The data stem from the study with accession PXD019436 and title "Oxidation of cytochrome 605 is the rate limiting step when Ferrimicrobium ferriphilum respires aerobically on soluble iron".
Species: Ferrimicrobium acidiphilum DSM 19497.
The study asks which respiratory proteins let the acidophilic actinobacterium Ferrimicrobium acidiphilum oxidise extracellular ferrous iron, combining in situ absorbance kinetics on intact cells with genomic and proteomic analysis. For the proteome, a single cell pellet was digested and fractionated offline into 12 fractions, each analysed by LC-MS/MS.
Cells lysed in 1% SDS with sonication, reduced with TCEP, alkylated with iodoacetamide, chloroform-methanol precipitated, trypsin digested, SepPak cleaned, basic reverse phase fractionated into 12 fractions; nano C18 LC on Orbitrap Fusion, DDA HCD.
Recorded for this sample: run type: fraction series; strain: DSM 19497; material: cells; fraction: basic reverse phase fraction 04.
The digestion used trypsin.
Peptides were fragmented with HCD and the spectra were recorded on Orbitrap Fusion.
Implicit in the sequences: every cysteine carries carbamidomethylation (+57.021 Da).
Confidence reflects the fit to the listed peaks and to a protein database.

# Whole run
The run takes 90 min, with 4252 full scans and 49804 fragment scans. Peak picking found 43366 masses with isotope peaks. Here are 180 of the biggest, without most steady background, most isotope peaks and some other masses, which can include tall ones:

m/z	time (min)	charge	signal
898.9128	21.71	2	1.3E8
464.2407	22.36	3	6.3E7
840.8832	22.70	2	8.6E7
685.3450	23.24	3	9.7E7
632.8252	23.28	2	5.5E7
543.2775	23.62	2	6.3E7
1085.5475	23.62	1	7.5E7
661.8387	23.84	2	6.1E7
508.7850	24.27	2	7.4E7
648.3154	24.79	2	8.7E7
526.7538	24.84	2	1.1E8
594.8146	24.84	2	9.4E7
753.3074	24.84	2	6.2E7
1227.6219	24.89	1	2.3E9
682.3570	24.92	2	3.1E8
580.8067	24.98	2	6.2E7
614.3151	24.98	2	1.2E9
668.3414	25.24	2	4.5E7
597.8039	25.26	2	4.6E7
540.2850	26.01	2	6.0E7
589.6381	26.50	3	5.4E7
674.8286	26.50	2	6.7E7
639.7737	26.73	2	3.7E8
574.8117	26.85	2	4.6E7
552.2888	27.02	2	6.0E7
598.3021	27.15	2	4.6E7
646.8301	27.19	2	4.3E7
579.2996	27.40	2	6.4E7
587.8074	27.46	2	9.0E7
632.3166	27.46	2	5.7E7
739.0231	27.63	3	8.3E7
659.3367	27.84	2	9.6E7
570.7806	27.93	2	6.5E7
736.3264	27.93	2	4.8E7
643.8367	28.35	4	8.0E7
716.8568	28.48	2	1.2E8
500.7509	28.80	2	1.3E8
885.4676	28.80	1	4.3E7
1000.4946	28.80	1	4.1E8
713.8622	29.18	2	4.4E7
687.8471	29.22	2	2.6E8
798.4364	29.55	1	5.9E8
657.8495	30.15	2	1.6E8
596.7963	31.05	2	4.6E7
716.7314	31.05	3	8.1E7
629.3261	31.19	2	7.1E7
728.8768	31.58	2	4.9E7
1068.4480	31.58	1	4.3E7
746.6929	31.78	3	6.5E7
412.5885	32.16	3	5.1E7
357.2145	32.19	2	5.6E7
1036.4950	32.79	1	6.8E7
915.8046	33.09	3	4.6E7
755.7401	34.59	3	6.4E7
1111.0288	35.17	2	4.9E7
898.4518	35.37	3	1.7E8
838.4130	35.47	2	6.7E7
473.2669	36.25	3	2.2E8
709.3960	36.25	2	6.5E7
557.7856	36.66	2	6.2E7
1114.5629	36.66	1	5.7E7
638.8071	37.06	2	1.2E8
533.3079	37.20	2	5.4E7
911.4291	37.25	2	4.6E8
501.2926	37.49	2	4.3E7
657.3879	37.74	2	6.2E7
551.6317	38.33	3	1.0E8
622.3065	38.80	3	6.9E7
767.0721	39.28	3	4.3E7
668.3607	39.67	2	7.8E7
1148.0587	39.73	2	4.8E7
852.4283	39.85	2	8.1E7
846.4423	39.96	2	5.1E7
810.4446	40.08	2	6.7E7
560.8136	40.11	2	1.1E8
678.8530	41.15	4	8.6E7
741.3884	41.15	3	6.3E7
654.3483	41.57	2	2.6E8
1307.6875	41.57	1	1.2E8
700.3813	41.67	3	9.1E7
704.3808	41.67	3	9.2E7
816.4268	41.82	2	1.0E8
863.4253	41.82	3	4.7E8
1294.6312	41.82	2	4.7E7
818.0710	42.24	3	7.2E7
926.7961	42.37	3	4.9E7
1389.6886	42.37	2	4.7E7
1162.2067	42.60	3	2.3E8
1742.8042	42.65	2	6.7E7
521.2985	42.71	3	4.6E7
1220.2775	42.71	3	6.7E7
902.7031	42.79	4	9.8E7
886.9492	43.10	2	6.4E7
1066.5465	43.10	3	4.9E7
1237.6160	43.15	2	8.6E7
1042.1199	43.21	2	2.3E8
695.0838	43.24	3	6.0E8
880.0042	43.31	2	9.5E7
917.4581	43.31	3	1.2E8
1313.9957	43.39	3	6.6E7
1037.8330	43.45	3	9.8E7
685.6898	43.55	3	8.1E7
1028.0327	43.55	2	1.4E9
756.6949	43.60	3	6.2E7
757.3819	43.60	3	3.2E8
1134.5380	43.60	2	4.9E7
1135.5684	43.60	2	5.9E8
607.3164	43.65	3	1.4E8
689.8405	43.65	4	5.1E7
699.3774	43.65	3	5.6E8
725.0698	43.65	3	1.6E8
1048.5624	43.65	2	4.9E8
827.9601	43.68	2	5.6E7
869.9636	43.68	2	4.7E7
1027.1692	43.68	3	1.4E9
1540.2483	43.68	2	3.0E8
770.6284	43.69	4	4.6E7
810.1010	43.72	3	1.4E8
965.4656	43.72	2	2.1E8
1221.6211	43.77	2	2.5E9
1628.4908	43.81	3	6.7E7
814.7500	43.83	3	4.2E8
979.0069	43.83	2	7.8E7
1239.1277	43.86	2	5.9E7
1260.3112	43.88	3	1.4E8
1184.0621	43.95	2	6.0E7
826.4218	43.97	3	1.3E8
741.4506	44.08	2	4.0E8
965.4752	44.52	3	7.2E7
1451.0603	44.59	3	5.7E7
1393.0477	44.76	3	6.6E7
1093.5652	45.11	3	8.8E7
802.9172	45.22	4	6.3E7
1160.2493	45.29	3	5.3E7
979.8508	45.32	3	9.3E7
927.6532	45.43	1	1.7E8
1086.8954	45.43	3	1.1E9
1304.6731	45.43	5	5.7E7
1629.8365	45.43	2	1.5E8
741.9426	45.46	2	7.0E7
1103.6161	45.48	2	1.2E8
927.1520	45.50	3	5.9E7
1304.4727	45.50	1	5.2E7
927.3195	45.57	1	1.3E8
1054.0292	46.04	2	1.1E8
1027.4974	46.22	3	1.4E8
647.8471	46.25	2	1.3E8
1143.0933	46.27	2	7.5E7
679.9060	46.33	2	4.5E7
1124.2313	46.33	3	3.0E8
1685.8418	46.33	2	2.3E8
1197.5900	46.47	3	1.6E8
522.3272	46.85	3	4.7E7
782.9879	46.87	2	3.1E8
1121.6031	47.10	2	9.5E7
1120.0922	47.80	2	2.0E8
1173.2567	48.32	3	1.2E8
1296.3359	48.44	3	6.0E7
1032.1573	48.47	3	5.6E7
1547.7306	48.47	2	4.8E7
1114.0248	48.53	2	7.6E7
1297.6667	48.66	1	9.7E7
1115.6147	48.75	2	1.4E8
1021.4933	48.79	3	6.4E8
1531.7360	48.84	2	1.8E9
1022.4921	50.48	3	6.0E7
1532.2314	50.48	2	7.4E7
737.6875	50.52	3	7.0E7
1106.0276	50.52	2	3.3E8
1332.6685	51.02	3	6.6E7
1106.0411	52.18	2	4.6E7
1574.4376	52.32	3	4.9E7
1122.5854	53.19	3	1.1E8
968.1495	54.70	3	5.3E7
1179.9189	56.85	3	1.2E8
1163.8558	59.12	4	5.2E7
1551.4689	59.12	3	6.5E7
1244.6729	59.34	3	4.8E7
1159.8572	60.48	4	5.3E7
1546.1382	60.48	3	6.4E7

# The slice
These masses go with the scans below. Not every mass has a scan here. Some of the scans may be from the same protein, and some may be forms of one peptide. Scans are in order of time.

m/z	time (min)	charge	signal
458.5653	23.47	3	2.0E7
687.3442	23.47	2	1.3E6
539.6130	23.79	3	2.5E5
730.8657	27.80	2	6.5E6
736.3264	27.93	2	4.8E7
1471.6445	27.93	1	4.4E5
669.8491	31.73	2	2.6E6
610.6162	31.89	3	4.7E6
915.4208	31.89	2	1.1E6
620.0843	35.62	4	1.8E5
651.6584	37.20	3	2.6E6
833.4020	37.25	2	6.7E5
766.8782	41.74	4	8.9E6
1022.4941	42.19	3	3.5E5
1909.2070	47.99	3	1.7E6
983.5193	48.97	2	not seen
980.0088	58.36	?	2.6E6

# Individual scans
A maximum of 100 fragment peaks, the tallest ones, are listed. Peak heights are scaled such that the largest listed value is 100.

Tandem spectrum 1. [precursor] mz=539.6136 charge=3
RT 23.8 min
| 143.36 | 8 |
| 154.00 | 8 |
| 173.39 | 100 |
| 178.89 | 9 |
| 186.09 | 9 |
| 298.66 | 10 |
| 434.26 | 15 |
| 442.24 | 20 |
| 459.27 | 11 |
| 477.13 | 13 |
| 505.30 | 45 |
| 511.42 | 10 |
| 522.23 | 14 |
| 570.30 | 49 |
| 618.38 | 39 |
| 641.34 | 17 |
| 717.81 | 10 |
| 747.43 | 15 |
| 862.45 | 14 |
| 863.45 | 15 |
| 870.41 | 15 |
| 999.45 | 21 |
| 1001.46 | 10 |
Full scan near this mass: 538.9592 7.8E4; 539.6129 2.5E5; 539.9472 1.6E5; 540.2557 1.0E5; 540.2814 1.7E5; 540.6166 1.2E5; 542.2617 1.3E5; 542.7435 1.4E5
Ranking:
1. RDLGQANDEIATSVK (prob. 0.99)
From: Inorganic pyrophosphatase (ppa, A0A0D8FST2)
Fragment assignments:
570.30  b5
505.30  y5
618.38  y6
999.45  b9
442.24  b4
641.34  b6
434.26  y4
870.41  b8
747.43  y7
863.45  y8 13C
862.45  y8
186.09  GQ internal

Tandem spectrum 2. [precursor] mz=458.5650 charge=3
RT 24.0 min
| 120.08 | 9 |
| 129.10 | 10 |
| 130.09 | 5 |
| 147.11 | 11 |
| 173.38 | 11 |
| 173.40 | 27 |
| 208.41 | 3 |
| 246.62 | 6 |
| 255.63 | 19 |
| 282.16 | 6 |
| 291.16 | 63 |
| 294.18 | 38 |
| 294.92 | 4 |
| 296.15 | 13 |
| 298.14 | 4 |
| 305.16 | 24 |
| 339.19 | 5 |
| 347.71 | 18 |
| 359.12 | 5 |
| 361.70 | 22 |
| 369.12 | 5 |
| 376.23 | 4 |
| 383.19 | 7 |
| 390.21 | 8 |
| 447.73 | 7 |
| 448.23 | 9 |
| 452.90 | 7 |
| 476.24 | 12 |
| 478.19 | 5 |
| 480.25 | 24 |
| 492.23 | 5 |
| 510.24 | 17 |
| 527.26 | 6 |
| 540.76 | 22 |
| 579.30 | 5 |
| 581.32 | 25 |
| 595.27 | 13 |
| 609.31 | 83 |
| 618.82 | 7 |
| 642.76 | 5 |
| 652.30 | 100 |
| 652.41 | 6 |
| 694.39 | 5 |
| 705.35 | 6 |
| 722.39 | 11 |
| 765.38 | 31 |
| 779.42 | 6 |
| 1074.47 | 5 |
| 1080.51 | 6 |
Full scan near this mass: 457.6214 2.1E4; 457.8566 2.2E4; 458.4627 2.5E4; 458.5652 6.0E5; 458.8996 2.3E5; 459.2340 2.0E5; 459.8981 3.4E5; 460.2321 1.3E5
Ranking:
1. HRESVLGDGEFK (prob. 0.99)
From: maltose alpha-D-glucosyltransferase (treS, A0A0D8FYM6)
Fragment assignments:
652.30  y6
609.31  b5
294.18  y2
765.38  y7
581.32  a5
305.16  b5^2
480.25  y4
361.70  b6^2
540.76  b10^2
255.63  b4^2
510.24  b4
595.27  y5
296.15  b5-H2O^2
476.24  b9^2
147.11  y1
722.39  b6
129.10  y1-H2O
120.08  imm. F
390.21  b7^2
383.19  y7^2
447.73  b8^2
618.82  y11^2
779.42  b7
1080.51  b10
246.62  b4-H2O^2
492.23  b4-H2O
359.12  GDGE internal
130.09  y1-NH3
298.14  y5^2

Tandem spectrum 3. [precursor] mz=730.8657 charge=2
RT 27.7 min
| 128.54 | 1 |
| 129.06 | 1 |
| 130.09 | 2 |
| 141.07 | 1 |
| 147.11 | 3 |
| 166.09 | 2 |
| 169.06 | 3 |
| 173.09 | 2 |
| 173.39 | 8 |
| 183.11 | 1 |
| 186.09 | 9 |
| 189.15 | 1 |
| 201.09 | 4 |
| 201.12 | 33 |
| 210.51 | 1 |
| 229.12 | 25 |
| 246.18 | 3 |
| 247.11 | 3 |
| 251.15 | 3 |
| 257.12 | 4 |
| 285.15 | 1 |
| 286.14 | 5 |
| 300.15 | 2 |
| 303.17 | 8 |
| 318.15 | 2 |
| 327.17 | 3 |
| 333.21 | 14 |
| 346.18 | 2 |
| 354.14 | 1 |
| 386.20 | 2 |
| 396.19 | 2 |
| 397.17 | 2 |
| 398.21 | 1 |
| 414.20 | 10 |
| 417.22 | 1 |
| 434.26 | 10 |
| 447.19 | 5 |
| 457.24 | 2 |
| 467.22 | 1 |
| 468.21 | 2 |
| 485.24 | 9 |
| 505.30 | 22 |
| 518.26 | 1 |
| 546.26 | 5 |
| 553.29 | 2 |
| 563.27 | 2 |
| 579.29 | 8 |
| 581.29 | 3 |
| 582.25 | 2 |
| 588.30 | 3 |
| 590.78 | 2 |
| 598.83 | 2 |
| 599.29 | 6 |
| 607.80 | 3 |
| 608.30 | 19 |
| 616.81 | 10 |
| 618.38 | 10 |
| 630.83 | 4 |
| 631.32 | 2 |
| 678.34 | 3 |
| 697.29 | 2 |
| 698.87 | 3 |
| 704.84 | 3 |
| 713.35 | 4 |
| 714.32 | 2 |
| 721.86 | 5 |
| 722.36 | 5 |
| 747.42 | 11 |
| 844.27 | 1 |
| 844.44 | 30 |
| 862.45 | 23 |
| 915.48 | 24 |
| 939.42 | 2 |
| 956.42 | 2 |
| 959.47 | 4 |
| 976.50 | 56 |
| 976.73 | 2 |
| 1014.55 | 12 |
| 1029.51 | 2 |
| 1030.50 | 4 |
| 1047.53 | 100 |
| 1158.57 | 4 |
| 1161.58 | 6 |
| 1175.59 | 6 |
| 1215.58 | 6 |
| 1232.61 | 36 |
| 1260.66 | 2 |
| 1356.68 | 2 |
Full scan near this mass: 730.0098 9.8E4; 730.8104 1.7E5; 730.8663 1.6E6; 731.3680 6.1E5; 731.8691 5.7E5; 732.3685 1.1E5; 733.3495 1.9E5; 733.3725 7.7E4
Against scan 1, this peptide measures about 156.10 Da lighter. The peaks in common include scan 1's y4, y5, y6, y7 and y8. Moved by the same mass: that scan's b4 to 286.14 (b3 here), b5 to 414.20 (b4 here), b6 to 485.24 (b5 here).
Ranking:
1. DLGQANDEIATSVK (prob. 0.99)
From: Inorganic pyrophosphatase (ppa, A0A0D8FST2)
Fragment assignments:
1047.53  y10
976.50  y9
1232.61  y12
201.12  a2
844.44  y8-H2O
229.12  b2
862.45  y8
505.30  y5
608.30  y12-NH3^2
333.21  y3
747.42  y7
414.20  b4
618.38  y6
616.81  y12^2
434.26  y4
186.09  GQ internal
485.24  b5
579.29  y11-H2O^2
1175.59  y11
1215.58  y12-NH3
286.14  b3
722.36  p-NH3^2
721.86  p-H2O^2
1158.57  y11-NH3
959.47  y9-NH3
257.12  GQA internal
1030.50  y10-NH3
147.11  y1
607.80  y12-H2O^2
588.30  y11^2
246.18  y2
1029.51  y10-H2O
468.21  b5-NH3
397.17  b4-NH3
582.25  b6-NH3
396.19  b4-H2O
457.24  a5
173.09  AT internal
130.09  y1-NH3
386.20  a4
697.29  b7-NH3
467.22  b5-H2O

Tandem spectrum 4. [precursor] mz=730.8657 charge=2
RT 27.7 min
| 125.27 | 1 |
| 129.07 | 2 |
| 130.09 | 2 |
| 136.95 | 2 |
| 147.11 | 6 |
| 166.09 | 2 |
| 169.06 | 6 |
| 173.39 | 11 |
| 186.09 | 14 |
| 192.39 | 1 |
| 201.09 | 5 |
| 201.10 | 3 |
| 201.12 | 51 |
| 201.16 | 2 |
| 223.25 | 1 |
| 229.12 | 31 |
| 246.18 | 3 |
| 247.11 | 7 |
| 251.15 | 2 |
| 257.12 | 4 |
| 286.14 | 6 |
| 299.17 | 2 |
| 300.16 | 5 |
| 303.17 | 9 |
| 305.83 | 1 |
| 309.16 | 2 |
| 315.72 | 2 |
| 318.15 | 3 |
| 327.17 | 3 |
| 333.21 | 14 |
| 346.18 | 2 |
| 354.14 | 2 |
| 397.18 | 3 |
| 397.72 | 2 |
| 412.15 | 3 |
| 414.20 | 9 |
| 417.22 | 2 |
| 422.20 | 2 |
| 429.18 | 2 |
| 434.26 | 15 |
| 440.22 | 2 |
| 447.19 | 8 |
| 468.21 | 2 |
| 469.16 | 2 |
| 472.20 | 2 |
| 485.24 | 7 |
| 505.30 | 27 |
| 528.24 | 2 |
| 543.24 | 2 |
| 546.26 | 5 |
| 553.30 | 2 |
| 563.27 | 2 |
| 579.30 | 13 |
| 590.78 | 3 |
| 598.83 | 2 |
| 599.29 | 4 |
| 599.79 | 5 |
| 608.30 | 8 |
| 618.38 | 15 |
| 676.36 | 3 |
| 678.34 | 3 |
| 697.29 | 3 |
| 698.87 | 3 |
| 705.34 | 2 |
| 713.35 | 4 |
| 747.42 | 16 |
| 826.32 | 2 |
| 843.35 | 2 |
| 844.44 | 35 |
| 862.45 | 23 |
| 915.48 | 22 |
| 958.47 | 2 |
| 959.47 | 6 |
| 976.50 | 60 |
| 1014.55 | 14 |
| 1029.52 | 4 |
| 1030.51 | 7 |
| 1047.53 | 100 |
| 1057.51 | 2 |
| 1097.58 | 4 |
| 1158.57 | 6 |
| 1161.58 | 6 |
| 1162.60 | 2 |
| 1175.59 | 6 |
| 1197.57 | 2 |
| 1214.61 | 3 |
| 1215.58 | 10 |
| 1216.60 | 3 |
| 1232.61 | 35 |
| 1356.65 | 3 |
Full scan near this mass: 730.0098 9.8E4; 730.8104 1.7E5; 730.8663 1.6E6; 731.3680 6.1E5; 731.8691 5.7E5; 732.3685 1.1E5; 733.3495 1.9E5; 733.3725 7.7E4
Same precursor as scan 3 and at about the same time. Shared peaks include that scan's y5, y6, y7, y8, y9, y10, y11 and y12.
Ranking:
1. DLGQANDEIATSVK (prob. 0.99)
From: Inorganic pyrophosphatase (ppa, A0A0D8FST2)
Fragment assignments:
1047.53  y10
976.50  y9
201.12  a2
1232.61  y12
844.44  y8-H2O
229.12  b2
505.30  y5
862.45  y8
747.42  y7
618.38  y6
434.26  y4
186.09  GQ internal
333.21  y3
579.30  y11-H2O^2
1215.58  y12-NH3
414.20  b4
608.30  y12-NH3^2
485.24  b5
1030.51  y10-NH3
1175.59  y11
286.14  b3
147.11  y1
959.47  y9-NH3
1158.57  y11-NH3
257.12  GQA internal
1029.52  y10-H2O
246.18  y2
397.18  b4-NH3
1214.61  y12-H2O
697.29  b7-NH3
130.09  y1-NH3
826.32  b8-NH3
843.35  b8
472.20  NDEI internal
299.17  LGQ internal
468.21  b5-NH3

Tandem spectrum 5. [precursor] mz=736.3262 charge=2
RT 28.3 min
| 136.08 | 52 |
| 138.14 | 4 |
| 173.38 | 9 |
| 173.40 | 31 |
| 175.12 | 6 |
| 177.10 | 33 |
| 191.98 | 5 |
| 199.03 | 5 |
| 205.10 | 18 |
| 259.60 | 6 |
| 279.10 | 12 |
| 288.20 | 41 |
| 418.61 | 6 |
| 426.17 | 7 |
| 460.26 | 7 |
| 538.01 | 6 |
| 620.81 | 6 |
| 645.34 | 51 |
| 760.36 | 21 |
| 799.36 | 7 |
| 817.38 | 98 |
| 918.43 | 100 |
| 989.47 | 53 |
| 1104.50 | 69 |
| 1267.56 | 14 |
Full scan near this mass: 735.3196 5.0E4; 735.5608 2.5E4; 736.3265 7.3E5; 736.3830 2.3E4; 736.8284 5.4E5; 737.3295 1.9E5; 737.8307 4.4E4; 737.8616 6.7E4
Ranking:
1. GFYDATGDGQGDIR (prob. 0.99)
From: maltose alpha-D-glucosyltransferase (treS, A0A0D8FYM6)
Fragment assignments:
918.43  y9
817.38  y8
1104.50  y11
989.47  y10
136.08  imm. Y
645.34  y6
288.20  y2
177.10  a2
760.36  y7
205.10  b2
1267.56  y12
279.10  YD internal
426.17  FYD internal
460.26  y4
175.12  y1

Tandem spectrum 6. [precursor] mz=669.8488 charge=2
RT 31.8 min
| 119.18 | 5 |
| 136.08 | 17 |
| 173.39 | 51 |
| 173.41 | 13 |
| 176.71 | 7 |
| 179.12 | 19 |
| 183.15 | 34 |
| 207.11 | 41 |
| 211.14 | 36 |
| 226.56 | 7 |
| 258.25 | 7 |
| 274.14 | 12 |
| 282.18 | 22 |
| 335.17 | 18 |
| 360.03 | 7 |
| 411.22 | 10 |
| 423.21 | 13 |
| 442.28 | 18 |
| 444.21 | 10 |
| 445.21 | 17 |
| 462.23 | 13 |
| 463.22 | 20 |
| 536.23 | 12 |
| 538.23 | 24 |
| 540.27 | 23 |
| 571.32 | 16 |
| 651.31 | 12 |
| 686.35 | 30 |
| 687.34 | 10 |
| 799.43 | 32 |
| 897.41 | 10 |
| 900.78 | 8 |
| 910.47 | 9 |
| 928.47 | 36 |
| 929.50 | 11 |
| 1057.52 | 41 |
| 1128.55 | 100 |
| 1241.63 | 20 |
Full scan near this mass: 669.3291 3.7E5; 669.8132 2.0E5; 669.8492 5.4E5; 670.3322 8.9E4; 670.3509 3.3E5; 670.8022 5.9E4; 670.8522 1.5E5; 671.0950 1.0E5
Ranking:
1. PLAEEIDEPLGR (prob. 0.99)
From: 6-aminohexanoate-cyclic-dimer hydrolase (nylA1, A0A0D8FVF4)
Fragment assignments:
1128.55  y10
1057.52  y9
928.47  y8
211.14  b2
183.15  a2
799.43  y7
686.35  y6
540.27  b5
282.18  b3
1241.63  y11
442.28  y4
571.32  y5
897.41  b8
411.22  b4

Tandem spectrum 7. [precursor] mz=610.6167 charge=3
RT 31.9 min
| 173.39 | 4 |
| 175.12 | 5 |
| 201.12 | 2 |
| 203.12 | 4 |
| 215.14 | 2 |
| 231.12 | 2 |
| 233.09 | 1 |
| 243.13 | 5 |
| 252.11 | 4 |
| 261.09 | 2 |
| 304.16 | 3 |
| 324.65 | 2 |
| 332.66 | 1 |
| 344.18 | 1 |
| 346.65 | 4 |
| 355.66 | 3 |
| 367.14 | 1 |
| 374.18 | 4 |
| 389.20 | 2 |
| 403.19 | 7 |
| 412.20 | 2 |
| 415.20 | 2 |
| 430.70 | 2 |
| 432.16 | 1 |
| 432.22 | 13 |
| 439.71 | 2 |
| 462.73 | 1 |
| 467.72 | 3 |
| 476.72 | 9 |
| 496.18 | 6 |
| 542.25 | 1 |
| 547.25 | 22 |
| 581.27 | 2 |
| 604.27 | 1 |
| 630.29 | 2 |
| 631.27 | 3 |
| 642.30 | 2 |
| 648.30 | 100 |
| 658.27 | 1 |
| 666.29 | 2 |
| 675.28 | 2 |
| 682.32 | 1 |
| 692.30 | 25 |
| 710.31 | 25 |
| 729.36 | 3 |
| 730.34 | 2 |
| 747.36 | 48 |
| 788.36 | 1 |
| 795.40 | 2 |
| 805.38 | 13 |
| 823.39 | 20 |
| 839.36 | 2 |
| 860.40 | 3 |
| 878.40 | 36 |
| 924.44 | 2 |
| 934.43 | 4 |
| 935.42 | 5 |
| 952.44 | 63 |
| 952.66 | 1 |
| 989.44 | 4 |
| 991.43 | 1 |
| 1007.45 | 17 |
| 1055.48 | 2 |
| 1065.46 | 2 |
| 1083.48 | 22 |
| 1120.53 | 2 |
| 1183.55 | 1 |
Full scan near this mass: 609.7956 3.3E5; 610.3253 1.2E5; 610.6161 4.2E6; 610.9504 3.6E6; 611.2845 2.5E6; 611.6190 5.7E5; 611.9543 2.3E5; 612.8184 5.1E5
Ranking:
1. NHDELTLEMVTDQER (prob. 0.98)
From: maltose alpha-D-glucosyltransferase (treS, A0A0D8FYM6)
Fragment assignments:
648.30  y5
952.44  b8
747.36  y6
878.40  y7
710.31  b6
692.30  b6-H2O
1083.48  b9
547.25  y4
823.39  b7
1007.45  y8
805.38  b7-H2O
432.22  y3
476.72  b8^2
403.19  b7-H2O^2
496.18  b4
935.42  b8-NH3
243.13  EL internal
175.12  y1
989.44  y8-H2O
203.12  MV-CO internal
934.43  b8-H2O
374.18  y6^2
252.11  b2
346.65  b6-H2O^2
729.36  y6-H2O
631.27  y5-NH3
304.16  y2
860.40  y7-H2O
355.66  b6^2
467.72  b8-H2O^2
430.70  y7-H2O^2
1065.46  b9-H2O
412.20  b7^2
215.14  LT internal
439.71  y7^2
261.09  EM internal
924.44  a8
324.65  y5^2
630.29  y5-H2O
231.12  MV internal
730.34  y6-NH3
1120.53  y9
1055.48  a9
795.40  a7
642.30  b11^2
415.20  y3-NH3
201.12  VT internal
367.14  b3
344.18  ELT internal
542.25  b9^2
233.09  EM-CO internal
682.32  a6

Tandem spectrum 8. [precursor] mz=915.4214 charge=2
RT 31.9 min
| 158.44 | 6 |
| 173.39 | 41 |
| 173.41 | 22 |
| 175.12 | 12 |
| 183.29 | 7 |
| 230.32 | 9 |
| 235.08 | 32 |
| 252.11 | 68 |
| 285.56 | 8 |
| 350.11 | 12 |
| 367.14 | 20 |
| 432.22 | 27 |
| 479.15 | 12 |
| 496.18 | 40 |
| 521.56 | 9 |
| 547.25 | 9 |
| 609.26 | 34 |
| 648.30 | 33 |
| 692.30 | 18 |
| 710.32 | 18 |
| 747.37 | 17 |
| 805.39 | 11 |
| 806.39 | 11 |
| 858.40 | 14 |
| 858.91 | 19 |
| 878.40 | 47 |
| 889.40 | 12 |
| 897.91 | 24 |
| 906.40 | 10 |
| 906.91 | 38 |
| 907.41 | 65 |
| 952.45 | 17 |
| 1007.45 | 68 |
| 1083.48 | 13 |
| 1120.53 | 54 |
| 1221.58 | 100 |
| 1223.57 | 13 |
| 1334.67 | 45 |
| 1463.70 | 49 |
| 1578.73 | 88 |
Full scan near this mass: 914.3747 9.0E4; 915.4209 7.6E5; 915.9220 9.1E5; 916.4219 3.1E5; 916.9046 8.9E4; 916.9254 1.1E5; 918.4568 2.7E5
The same neutral mass as scan 7, in a different charge state and at about the same time. Shared peaks include that scan's y1, y3, y4, y5, y6, y7, y8 and y9.
Ranking:
1. NHDELTLEMVTDQER (prob. 0.99)
From: maltose alpha-D-glucosyltransferase (treS, A0A0D8FYM6)
Fragment assignments:
1221.58  y10
1578.73  y13
252.11  b2
1007.45  y8
907.41  p-NH3^2 13C
1120.53  y9
1463.70  y12
878.40  y7
1334.67  y11
496.18  b4
906.91  p-NH3^2
609.26  b5
648.30  y5
235.08  b2-NH3
432.22  y3
367.14  b3
858.91  y14^2 13C
692.30  b6-H2O
710.32  b6
747.37  y6
952.45  b8
858.40  y14^2
1083.48  b9
479.15  b4-NH3
175.12  y1
350.11  b3-NH3
805.39  b7-H2O
547.25  y4

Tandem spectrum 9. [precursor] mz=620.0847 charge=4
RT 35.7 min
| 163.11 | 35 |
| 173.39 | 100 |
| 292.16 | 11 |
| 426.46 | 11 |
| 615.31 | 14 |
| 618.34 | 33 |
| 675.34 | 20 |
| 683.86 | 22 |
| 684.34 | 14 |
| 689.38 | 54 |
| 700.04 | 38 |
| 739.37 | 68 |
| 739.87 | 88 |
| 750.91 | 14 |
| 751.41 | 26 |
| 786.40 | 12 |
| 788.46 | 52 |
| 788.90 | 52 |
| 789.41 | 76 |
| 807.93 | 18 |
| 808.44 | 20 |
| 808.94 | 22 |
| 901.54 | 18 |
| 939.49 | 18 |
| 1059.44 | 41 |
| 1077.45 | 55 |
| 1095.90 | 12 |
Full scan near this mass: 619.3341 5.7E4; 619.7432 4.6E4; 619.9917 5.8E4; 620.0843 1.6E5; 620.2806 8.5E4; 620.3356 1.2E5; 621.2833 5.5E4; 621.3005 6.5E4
Ranking:
1. GLSPAGHYHSLSAAQVIVAASIAEK (prob. 0.90)
From: Endolytic murein transglycosylase (mltG, A0A0D8FXI7)
Fragment assignments:
739.87  b15^2 13C
789.41  b16^2 13C
739.37  b15^2
689.38  y7
788.46  y8
788.90  b16^2
675.34  b14^2
901.54  y9

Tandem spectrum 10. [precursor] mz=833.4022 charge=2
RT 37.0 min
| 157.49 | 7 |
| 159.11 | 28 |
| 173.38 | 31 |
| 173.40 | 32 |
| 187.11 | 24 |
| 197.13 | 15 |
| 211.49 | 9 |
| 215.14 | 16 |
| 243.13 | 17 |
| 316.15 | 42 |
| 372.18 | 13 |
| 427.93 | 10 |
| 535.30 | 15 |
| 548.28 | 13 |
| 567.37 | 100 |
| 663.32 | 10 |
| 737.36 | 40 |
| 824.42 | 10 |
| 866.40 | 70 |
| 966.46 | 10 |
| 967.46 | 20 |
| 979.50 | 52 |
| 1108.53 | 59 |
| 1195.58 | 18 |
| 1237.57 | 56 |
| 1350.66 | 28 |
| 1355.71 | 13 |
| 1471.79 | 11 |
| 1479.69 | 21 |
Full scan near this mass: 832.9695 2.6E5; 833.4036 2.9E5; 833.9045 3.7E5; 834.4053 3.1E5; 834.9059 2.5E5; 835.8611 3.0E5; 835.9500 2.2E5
Ranking:
1. SVELEEIESDNRVF (prob. 0.99)
From: 6-aminohexanoate-cyclic-dimer hydrolase (nylA1, A0A0D8FVF4)
Fragment assignments:
866.40  y7
1108.53  y9
1237.57  y10
979.50  y8
316.15  b3
737.36  y6
159.11  a2
1350.66  y11
187.11  b2
1479.69  y12
243.13  EL internal
215.14  EL-CO internal
535.30  y4
372.18  ELE internal

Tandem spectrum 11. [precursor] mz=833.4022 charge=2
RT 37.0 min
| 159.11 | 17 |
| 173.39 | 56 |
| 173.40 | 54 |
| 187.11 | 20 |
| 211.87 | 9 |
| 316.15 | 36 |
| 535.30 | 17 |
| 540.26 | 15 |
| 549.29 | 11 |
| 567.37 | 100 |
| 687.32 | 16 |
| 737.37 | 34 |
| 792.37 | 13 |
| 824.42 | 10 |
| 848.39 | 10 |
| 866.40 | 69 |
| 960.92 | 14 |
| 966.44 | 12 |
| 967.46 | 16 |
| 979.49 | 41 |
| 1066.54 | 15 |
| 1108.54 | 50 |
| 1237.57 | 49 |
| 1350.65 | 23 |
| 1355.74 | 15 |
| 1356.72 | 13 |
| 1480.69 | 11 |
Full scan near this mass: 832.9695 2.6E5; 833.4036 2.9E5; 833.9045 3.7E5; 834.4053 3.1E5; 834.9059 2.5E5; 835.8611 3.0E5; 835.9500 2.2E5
Same precursor as scan 10 and at about the same time. The peaks in common include scan 10's b3, y4, y6, y7, y8, y9, y10 and y11.
Ranking:
1. SVELEEIESDNRVF (prob. 0.99)
From: 6-aminohexanoate-cyclic-dimer hydrolase (nylA1, A0A0D8FVF4)
Fragment assignments:
866.40  y7
1108.54  y9
1237.57  y10
979.49  y8
316.15  b3
737.37  y6
1350.65  y11
187.11  b2
159.11  a2
535.30  y4
687.32  b6
540.26  b5-H2O
848.39  y7-H2O

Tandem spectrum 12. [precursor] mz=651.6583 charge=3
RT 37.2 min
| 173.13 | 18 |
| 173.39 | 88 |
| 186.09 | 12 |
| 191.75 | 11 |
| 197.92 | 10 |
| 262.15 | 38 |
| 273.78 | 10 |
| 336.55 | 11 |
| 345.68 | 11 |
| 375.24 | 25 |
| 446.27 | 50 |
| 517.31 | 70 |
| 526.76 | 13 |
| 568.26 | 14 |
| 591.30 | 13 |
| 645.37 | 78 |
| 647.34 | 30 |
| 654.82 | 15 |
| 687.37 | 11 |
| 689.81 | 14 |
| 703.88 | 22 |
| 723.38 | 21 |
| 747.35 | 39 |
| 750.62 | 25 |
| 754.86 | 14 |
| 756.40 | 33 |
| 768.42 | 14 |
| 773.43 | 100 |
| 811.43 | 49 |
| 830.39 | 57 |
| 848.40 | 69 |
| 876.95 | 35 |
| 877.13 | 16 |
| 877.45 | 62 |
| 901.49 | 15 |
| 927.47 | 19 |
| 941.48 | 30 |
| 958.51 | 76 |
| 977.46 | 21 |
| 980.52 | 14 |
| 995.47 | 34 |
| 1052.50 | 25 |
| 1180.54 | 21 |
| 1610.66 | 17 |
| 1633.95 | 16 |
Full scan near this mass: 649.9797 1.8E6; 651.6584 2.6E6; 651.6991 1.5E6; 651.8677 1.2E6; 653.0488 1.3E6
Ranking:
1. HLSFFDTFGQQQAAISR (prob. 0.99)
From: Endolytic murein transglycosylase (mltG, A0A0D8FXI7)
Fragment assignments:
773.43  y7
645.37  y6
958.51  y9
517.31  y5
848.40  b7
830.39  b7-H2O
446.27  y4
747.35  b6
262.15  y2
995.47  b8
756.40  y7-NH3
941.48  y9-NH3
375.24  y3
1052.50  b9
977.46  b8-H2O
1180.54  b10
901.49  y8
186.09  GQ internal

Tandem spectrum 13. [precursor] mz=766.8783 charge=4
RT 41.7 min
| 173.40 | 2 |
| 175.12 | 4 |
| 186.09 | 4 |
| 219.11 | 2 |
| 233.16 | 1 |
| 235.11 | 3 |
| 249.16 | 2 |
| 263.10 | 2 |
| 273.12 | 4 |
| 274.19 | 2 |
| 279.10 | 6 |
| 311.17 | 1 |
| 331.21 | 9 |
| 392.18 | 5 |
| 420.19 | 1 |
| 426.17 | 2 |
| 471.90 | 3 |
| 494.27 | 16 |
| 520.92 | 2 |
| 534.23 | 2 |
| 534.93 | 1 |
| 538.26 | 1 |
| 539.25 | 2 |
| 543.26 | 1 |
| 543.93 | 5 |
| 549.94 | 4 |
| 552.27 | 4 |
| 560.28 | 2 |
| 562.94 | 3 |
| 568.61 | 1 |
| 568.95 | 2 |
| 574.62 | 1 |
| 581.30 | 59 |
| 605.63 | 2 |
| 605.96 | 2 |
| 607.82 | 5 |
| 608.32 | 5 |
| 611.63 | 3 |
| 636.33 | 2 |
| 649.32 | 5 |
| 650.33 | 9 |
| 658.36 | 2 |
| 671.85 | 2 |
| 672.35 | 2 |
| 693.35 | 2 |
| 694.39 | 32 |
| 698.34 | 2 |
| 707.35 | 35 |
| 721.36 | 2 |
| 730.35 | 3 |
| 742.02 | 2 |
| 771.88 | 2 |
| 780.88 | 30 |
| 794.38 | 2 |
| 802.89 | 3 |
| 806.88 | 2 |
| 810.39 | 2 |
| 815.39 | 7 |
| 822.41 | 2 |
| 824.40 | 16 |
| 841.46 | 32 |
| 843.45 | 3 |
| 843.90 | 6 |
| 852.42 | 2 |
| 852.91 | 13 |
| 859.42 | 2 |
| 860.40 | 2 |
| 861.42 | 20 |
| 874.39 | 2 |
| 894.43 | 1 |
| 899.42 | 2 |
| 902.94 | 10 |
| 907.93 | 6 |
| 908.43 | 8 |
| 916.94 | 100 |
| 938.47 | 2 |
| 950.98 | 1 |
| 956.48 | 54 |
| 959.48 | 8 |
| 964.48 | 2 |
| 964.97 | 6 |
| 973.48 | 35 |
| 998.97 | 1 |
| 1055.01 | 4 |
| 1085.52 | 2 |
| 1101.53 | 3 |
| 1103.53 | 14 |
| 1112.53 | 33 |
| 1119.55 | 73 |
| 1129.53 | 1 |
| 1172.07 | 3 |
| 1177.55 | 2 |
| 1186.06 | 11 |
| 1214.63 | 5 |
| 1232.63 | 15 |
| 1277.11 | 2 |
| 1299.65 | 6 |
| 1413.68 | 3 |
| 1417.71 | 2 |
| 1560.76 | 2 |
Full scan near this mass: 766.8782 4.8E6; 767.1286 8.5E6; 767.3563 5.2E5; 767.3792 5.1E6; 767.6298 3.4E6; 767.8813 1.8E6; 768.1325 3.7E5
Ranking:
1. LDQGGHLTHGSPVNFSGQIYDFISYGVR (prob. 0.99)
From: Serine hydroxymethyltransferase (glyA, A0A0D8FYN4)
Fragment assignments:
916.94  b18^2
1119.55  y9
581.30  y5
956.48  y8
707.35  b14^2
973.48  b19^2
1112.53  b21^2
694.39  y6
841.46  y7
780.88  b15^2
824.40  b16^2
494.27  y4
1232.63  y10
1103.53  b11
852.91  b17^2
1186.06  b22^2
650.33  b13^2
331.21  y3
908.43  b18-NH3^2
959.48  b9
815.39  b16-H2O^2
1299.65  b13
843.90  b17-H2O^2
964.97  b19-NH3^2
907.93  b18-H2O^2
279.10  YD internal
1214.63  y10-H2O
392.18  IYD internal
649.32  b19^3
1055.01  b20^2
552.27  b11^2
175.12  y1
186.09  QG internal
549.94  b16^3
273.12  SGQ internal
1101.53  y9-H2O
611.63  b18^3
1413.68  b14
471.90  b14^3
235.11  FS internal
822.41  b8
1417.71  y12
568.95  b17^3
1277.11  b24-H2O^2
1177.55  b22-NH3^2
1085.52  b11-H2O
274.19  y2
520.92  b15^3
1560.76  b15
672.35  y11-H2O^2 13C
426.17  YDF internal
698.34  b14-H2O^2
263.10  DF internal
964.48  b19-H2O^2
938.47  y8-H2O
721.36  b7
771.88  b15-H2O^2
560.28  y9^2
671.85  y11-H2O^2
539.25  IYDF internal
742.02  b21^3
543.26  b11-H2O^2
420.19  FSGQ internal
311.17  PVN internal

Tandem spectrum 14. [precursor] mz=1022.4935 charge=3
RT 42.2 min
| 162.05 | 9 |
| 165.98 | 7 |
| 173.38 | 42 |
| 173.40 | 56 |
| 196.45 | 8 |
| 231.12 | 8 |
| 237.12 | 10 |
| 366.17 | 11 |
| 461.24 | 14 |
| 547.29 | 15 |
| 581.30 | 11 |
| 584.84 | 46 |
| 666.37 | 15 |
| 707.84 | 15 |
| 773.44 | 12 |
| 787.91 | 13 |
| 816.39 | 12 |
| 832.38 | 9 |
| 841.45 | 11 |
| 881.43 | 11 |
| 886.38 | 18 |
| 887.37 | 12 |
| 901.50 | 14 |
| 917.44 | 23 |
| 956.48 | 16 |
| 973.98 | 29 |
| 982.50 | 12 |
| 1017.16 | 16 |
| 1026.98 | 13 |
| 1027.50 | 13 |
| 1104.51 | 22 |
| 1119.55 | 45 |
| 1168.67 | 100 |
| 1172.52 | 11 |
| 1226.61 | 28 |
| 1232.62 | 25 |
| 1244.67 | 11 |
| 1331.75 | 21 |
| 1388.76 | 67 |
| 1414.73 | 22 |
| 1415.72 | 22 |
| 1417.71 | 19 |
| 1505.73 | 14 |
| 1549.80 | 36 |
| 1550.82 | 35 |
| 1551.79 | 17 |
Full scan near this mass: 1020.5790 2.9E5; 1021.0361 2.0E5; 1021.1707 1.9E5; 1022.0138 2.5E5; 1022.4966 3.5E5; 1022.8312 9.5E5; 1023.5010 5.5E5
Compared with scan 13, this peptide measures about 0.97 Da heavier. Shared peaks include that scan's y5, y7, y8, y9, y10 and y12. Shifted by that mass, divided by the ion's charge: that scan's b11 to 1104.51, b14^2 to 707.84, b18^2 to 917.44, b19^2 to 973.98.
Ranking:
1. LDQ(deam)GGHLTHGSPVNFSGQIYDFISYGVR (prob. 0.60)
2. LDQGGHLTHGSPVN(deam)FSGQIYDFISYGVR (prob. 0.10)
Same sequence; the site is what is uncertain.
From: Serine hydroxymethyltransferase (glyA, A0A0D8FYN4), if the peptide is right
Fragment assignments (top candidate):
1119.55  y9
973.98  b19^2
1232.62  y10
917.44  b18^2
1104.51  b11
1417.71  y12
956.48  y8
707.84  b14^2
841.45  y7
581.30  y5

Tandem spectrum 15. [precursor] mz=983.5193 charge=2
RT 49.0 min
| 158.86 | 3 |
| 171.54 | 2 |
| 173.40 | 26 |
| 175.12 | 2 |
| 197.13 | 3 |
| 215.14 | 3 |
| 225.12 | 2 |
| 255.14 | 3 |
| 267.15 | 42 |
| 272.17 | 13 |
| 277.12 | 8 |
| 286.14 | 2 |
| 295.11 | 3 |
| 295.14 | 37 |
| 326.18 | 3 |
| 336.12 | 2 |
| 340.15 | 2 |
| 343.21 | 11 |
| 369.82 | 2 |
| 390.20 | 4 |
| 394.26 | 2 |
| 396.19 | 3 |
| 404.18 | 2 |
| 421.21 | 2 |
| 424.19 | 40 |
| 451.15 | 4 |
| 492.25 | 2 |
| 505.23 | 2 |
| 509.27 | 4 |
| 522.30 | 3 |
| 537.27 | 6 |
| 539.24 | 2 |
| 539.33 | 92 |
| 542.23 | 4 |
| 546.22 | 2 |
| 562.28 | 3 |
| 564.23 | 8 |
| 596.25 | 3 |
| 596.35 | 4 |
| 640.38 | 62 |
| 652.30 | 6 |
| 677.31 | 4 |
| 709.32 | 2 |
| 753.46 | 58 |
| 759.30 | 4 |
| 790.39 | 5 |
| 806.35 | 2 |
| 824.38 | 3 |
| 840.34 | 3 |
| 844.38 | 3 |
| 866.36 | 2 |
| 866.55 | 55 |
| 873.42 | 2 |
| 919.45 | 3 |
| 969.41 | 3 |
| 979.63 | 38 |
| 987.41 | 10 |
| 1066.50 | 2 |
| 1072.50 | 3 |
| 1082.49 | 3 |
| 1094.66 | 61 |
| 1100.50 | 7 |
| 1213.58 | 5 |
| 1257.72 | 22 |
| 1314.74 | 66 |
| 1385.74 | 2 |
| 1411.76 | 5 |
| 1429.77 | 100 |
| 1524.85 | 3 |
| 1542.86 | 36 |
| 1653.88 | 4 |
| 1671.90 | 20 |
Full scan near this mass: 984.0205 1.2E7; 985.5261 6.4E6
Ranking:
1. FFEIDGYDLLLTPVAPR (prob. 0.99)
From: 6-aminohexanoate-cyclic-dimer hydrolase (nylA1, A0A0D8FVF4)
Fragment assignments:
1429.77  y13
539.33  y5
1314.74  y12
640.38  y6
1094.66  y10
753.46  y7
866.55  y8
267.15  a2
424.19  b3
979.63  y9
295.14  b2
1542.86  y14
1257.72  y11
1671.90  y15
272.17  y2
343.21  y3
987.41  b8
277.12  FE internal
1100.50  b9
537.27  b4
652.30  b5
1213.58  b10
1411.76  y13-H2O
1653.88  y15-H2O
509.27  a4
451.15  DGYD internal
390.20  FEI internal
969.41  b8-H2O
255.14  y2-NH3
522.30  y5-NH3
396.19  a3
1524.85  y14-H2O
1082.49  b9-H2O
215.14  LT internal
326.18  y3-NH3
197.13  PV internal
1072.50  a9
709.32  b6
336.12  DGY internal
505.23  FEID internal
286.14  IDG internal
175.12  y1

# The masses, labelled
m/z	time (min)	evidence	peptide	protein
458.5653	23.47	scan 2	HRESVLGDGEFK	treS
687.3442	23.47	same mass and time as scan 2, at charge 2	HRESVLGDGEFK	treS
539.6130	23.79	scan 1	RDLGQANDEIATSVK	ppa
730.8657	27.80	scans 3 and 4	DLGQANDEIATSVK	ppa
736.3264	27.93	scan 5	GFYDATGDGQGDIR	treS
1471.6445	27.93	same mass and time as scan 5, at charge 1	GFYDATGDGQGDIR	treS
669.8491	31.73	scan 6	PLAEEIDEPLGR	nylA1
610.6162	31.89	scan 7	NHDELTLEMVTDQER	treS
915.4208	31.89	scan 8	NHDELTLEMVTDQER	treS
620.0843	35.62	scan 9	GLSPAGHYHSLSAAQVIVAASIAEK	mltG
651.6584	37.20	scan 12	HLSFFDTFGQQQAAISR	mltG
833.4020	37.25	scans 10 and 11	SVELEEIESDNRVF	nylA1
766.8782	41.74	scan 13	LDQGGHLTHGSPVNFSGQIYDFISYGVR	glyA
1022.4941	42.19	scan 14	LDQ(deam)GGHLTHGSPVNFSGQIYDFISYGVR (uncertain)	glyA, if the peptide is right
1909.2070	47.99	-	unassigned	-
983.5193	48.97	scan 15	FFEIDGYDLLLTPVAPR	nylA1
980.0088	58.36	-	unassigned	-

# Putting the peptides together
- Scans 1, 3 and 4: 2 peptides of Inorganic pyrophosphatase (ppa, A0A0D8FST2). These scans cover residues 142-156 of its 160 residues.
- Scans 2, 5, 7 and 8: 3 peptides of maltose alpha-D-glucosyltransferase (treS, A0A0D8FYM6). These scans cover residues 30-43, 318-332 and 463-474 of its 557 residues.
- Scans 6, 10, 11 and 15: 3 peptides of 6-aminohexanoate-cyclic-dimer hydrolase (nylA1, A0A0D8FVF4). These scans cover residues 244-255, 332-345 and 374-390 of its 482 residues.
- Scans 9 and 12: 2 peptides of Endolytic murein transglycosylase (mltG, A0A0D8FXI7). These scans cover residues 194-218 and 314-330 of its 334 residues.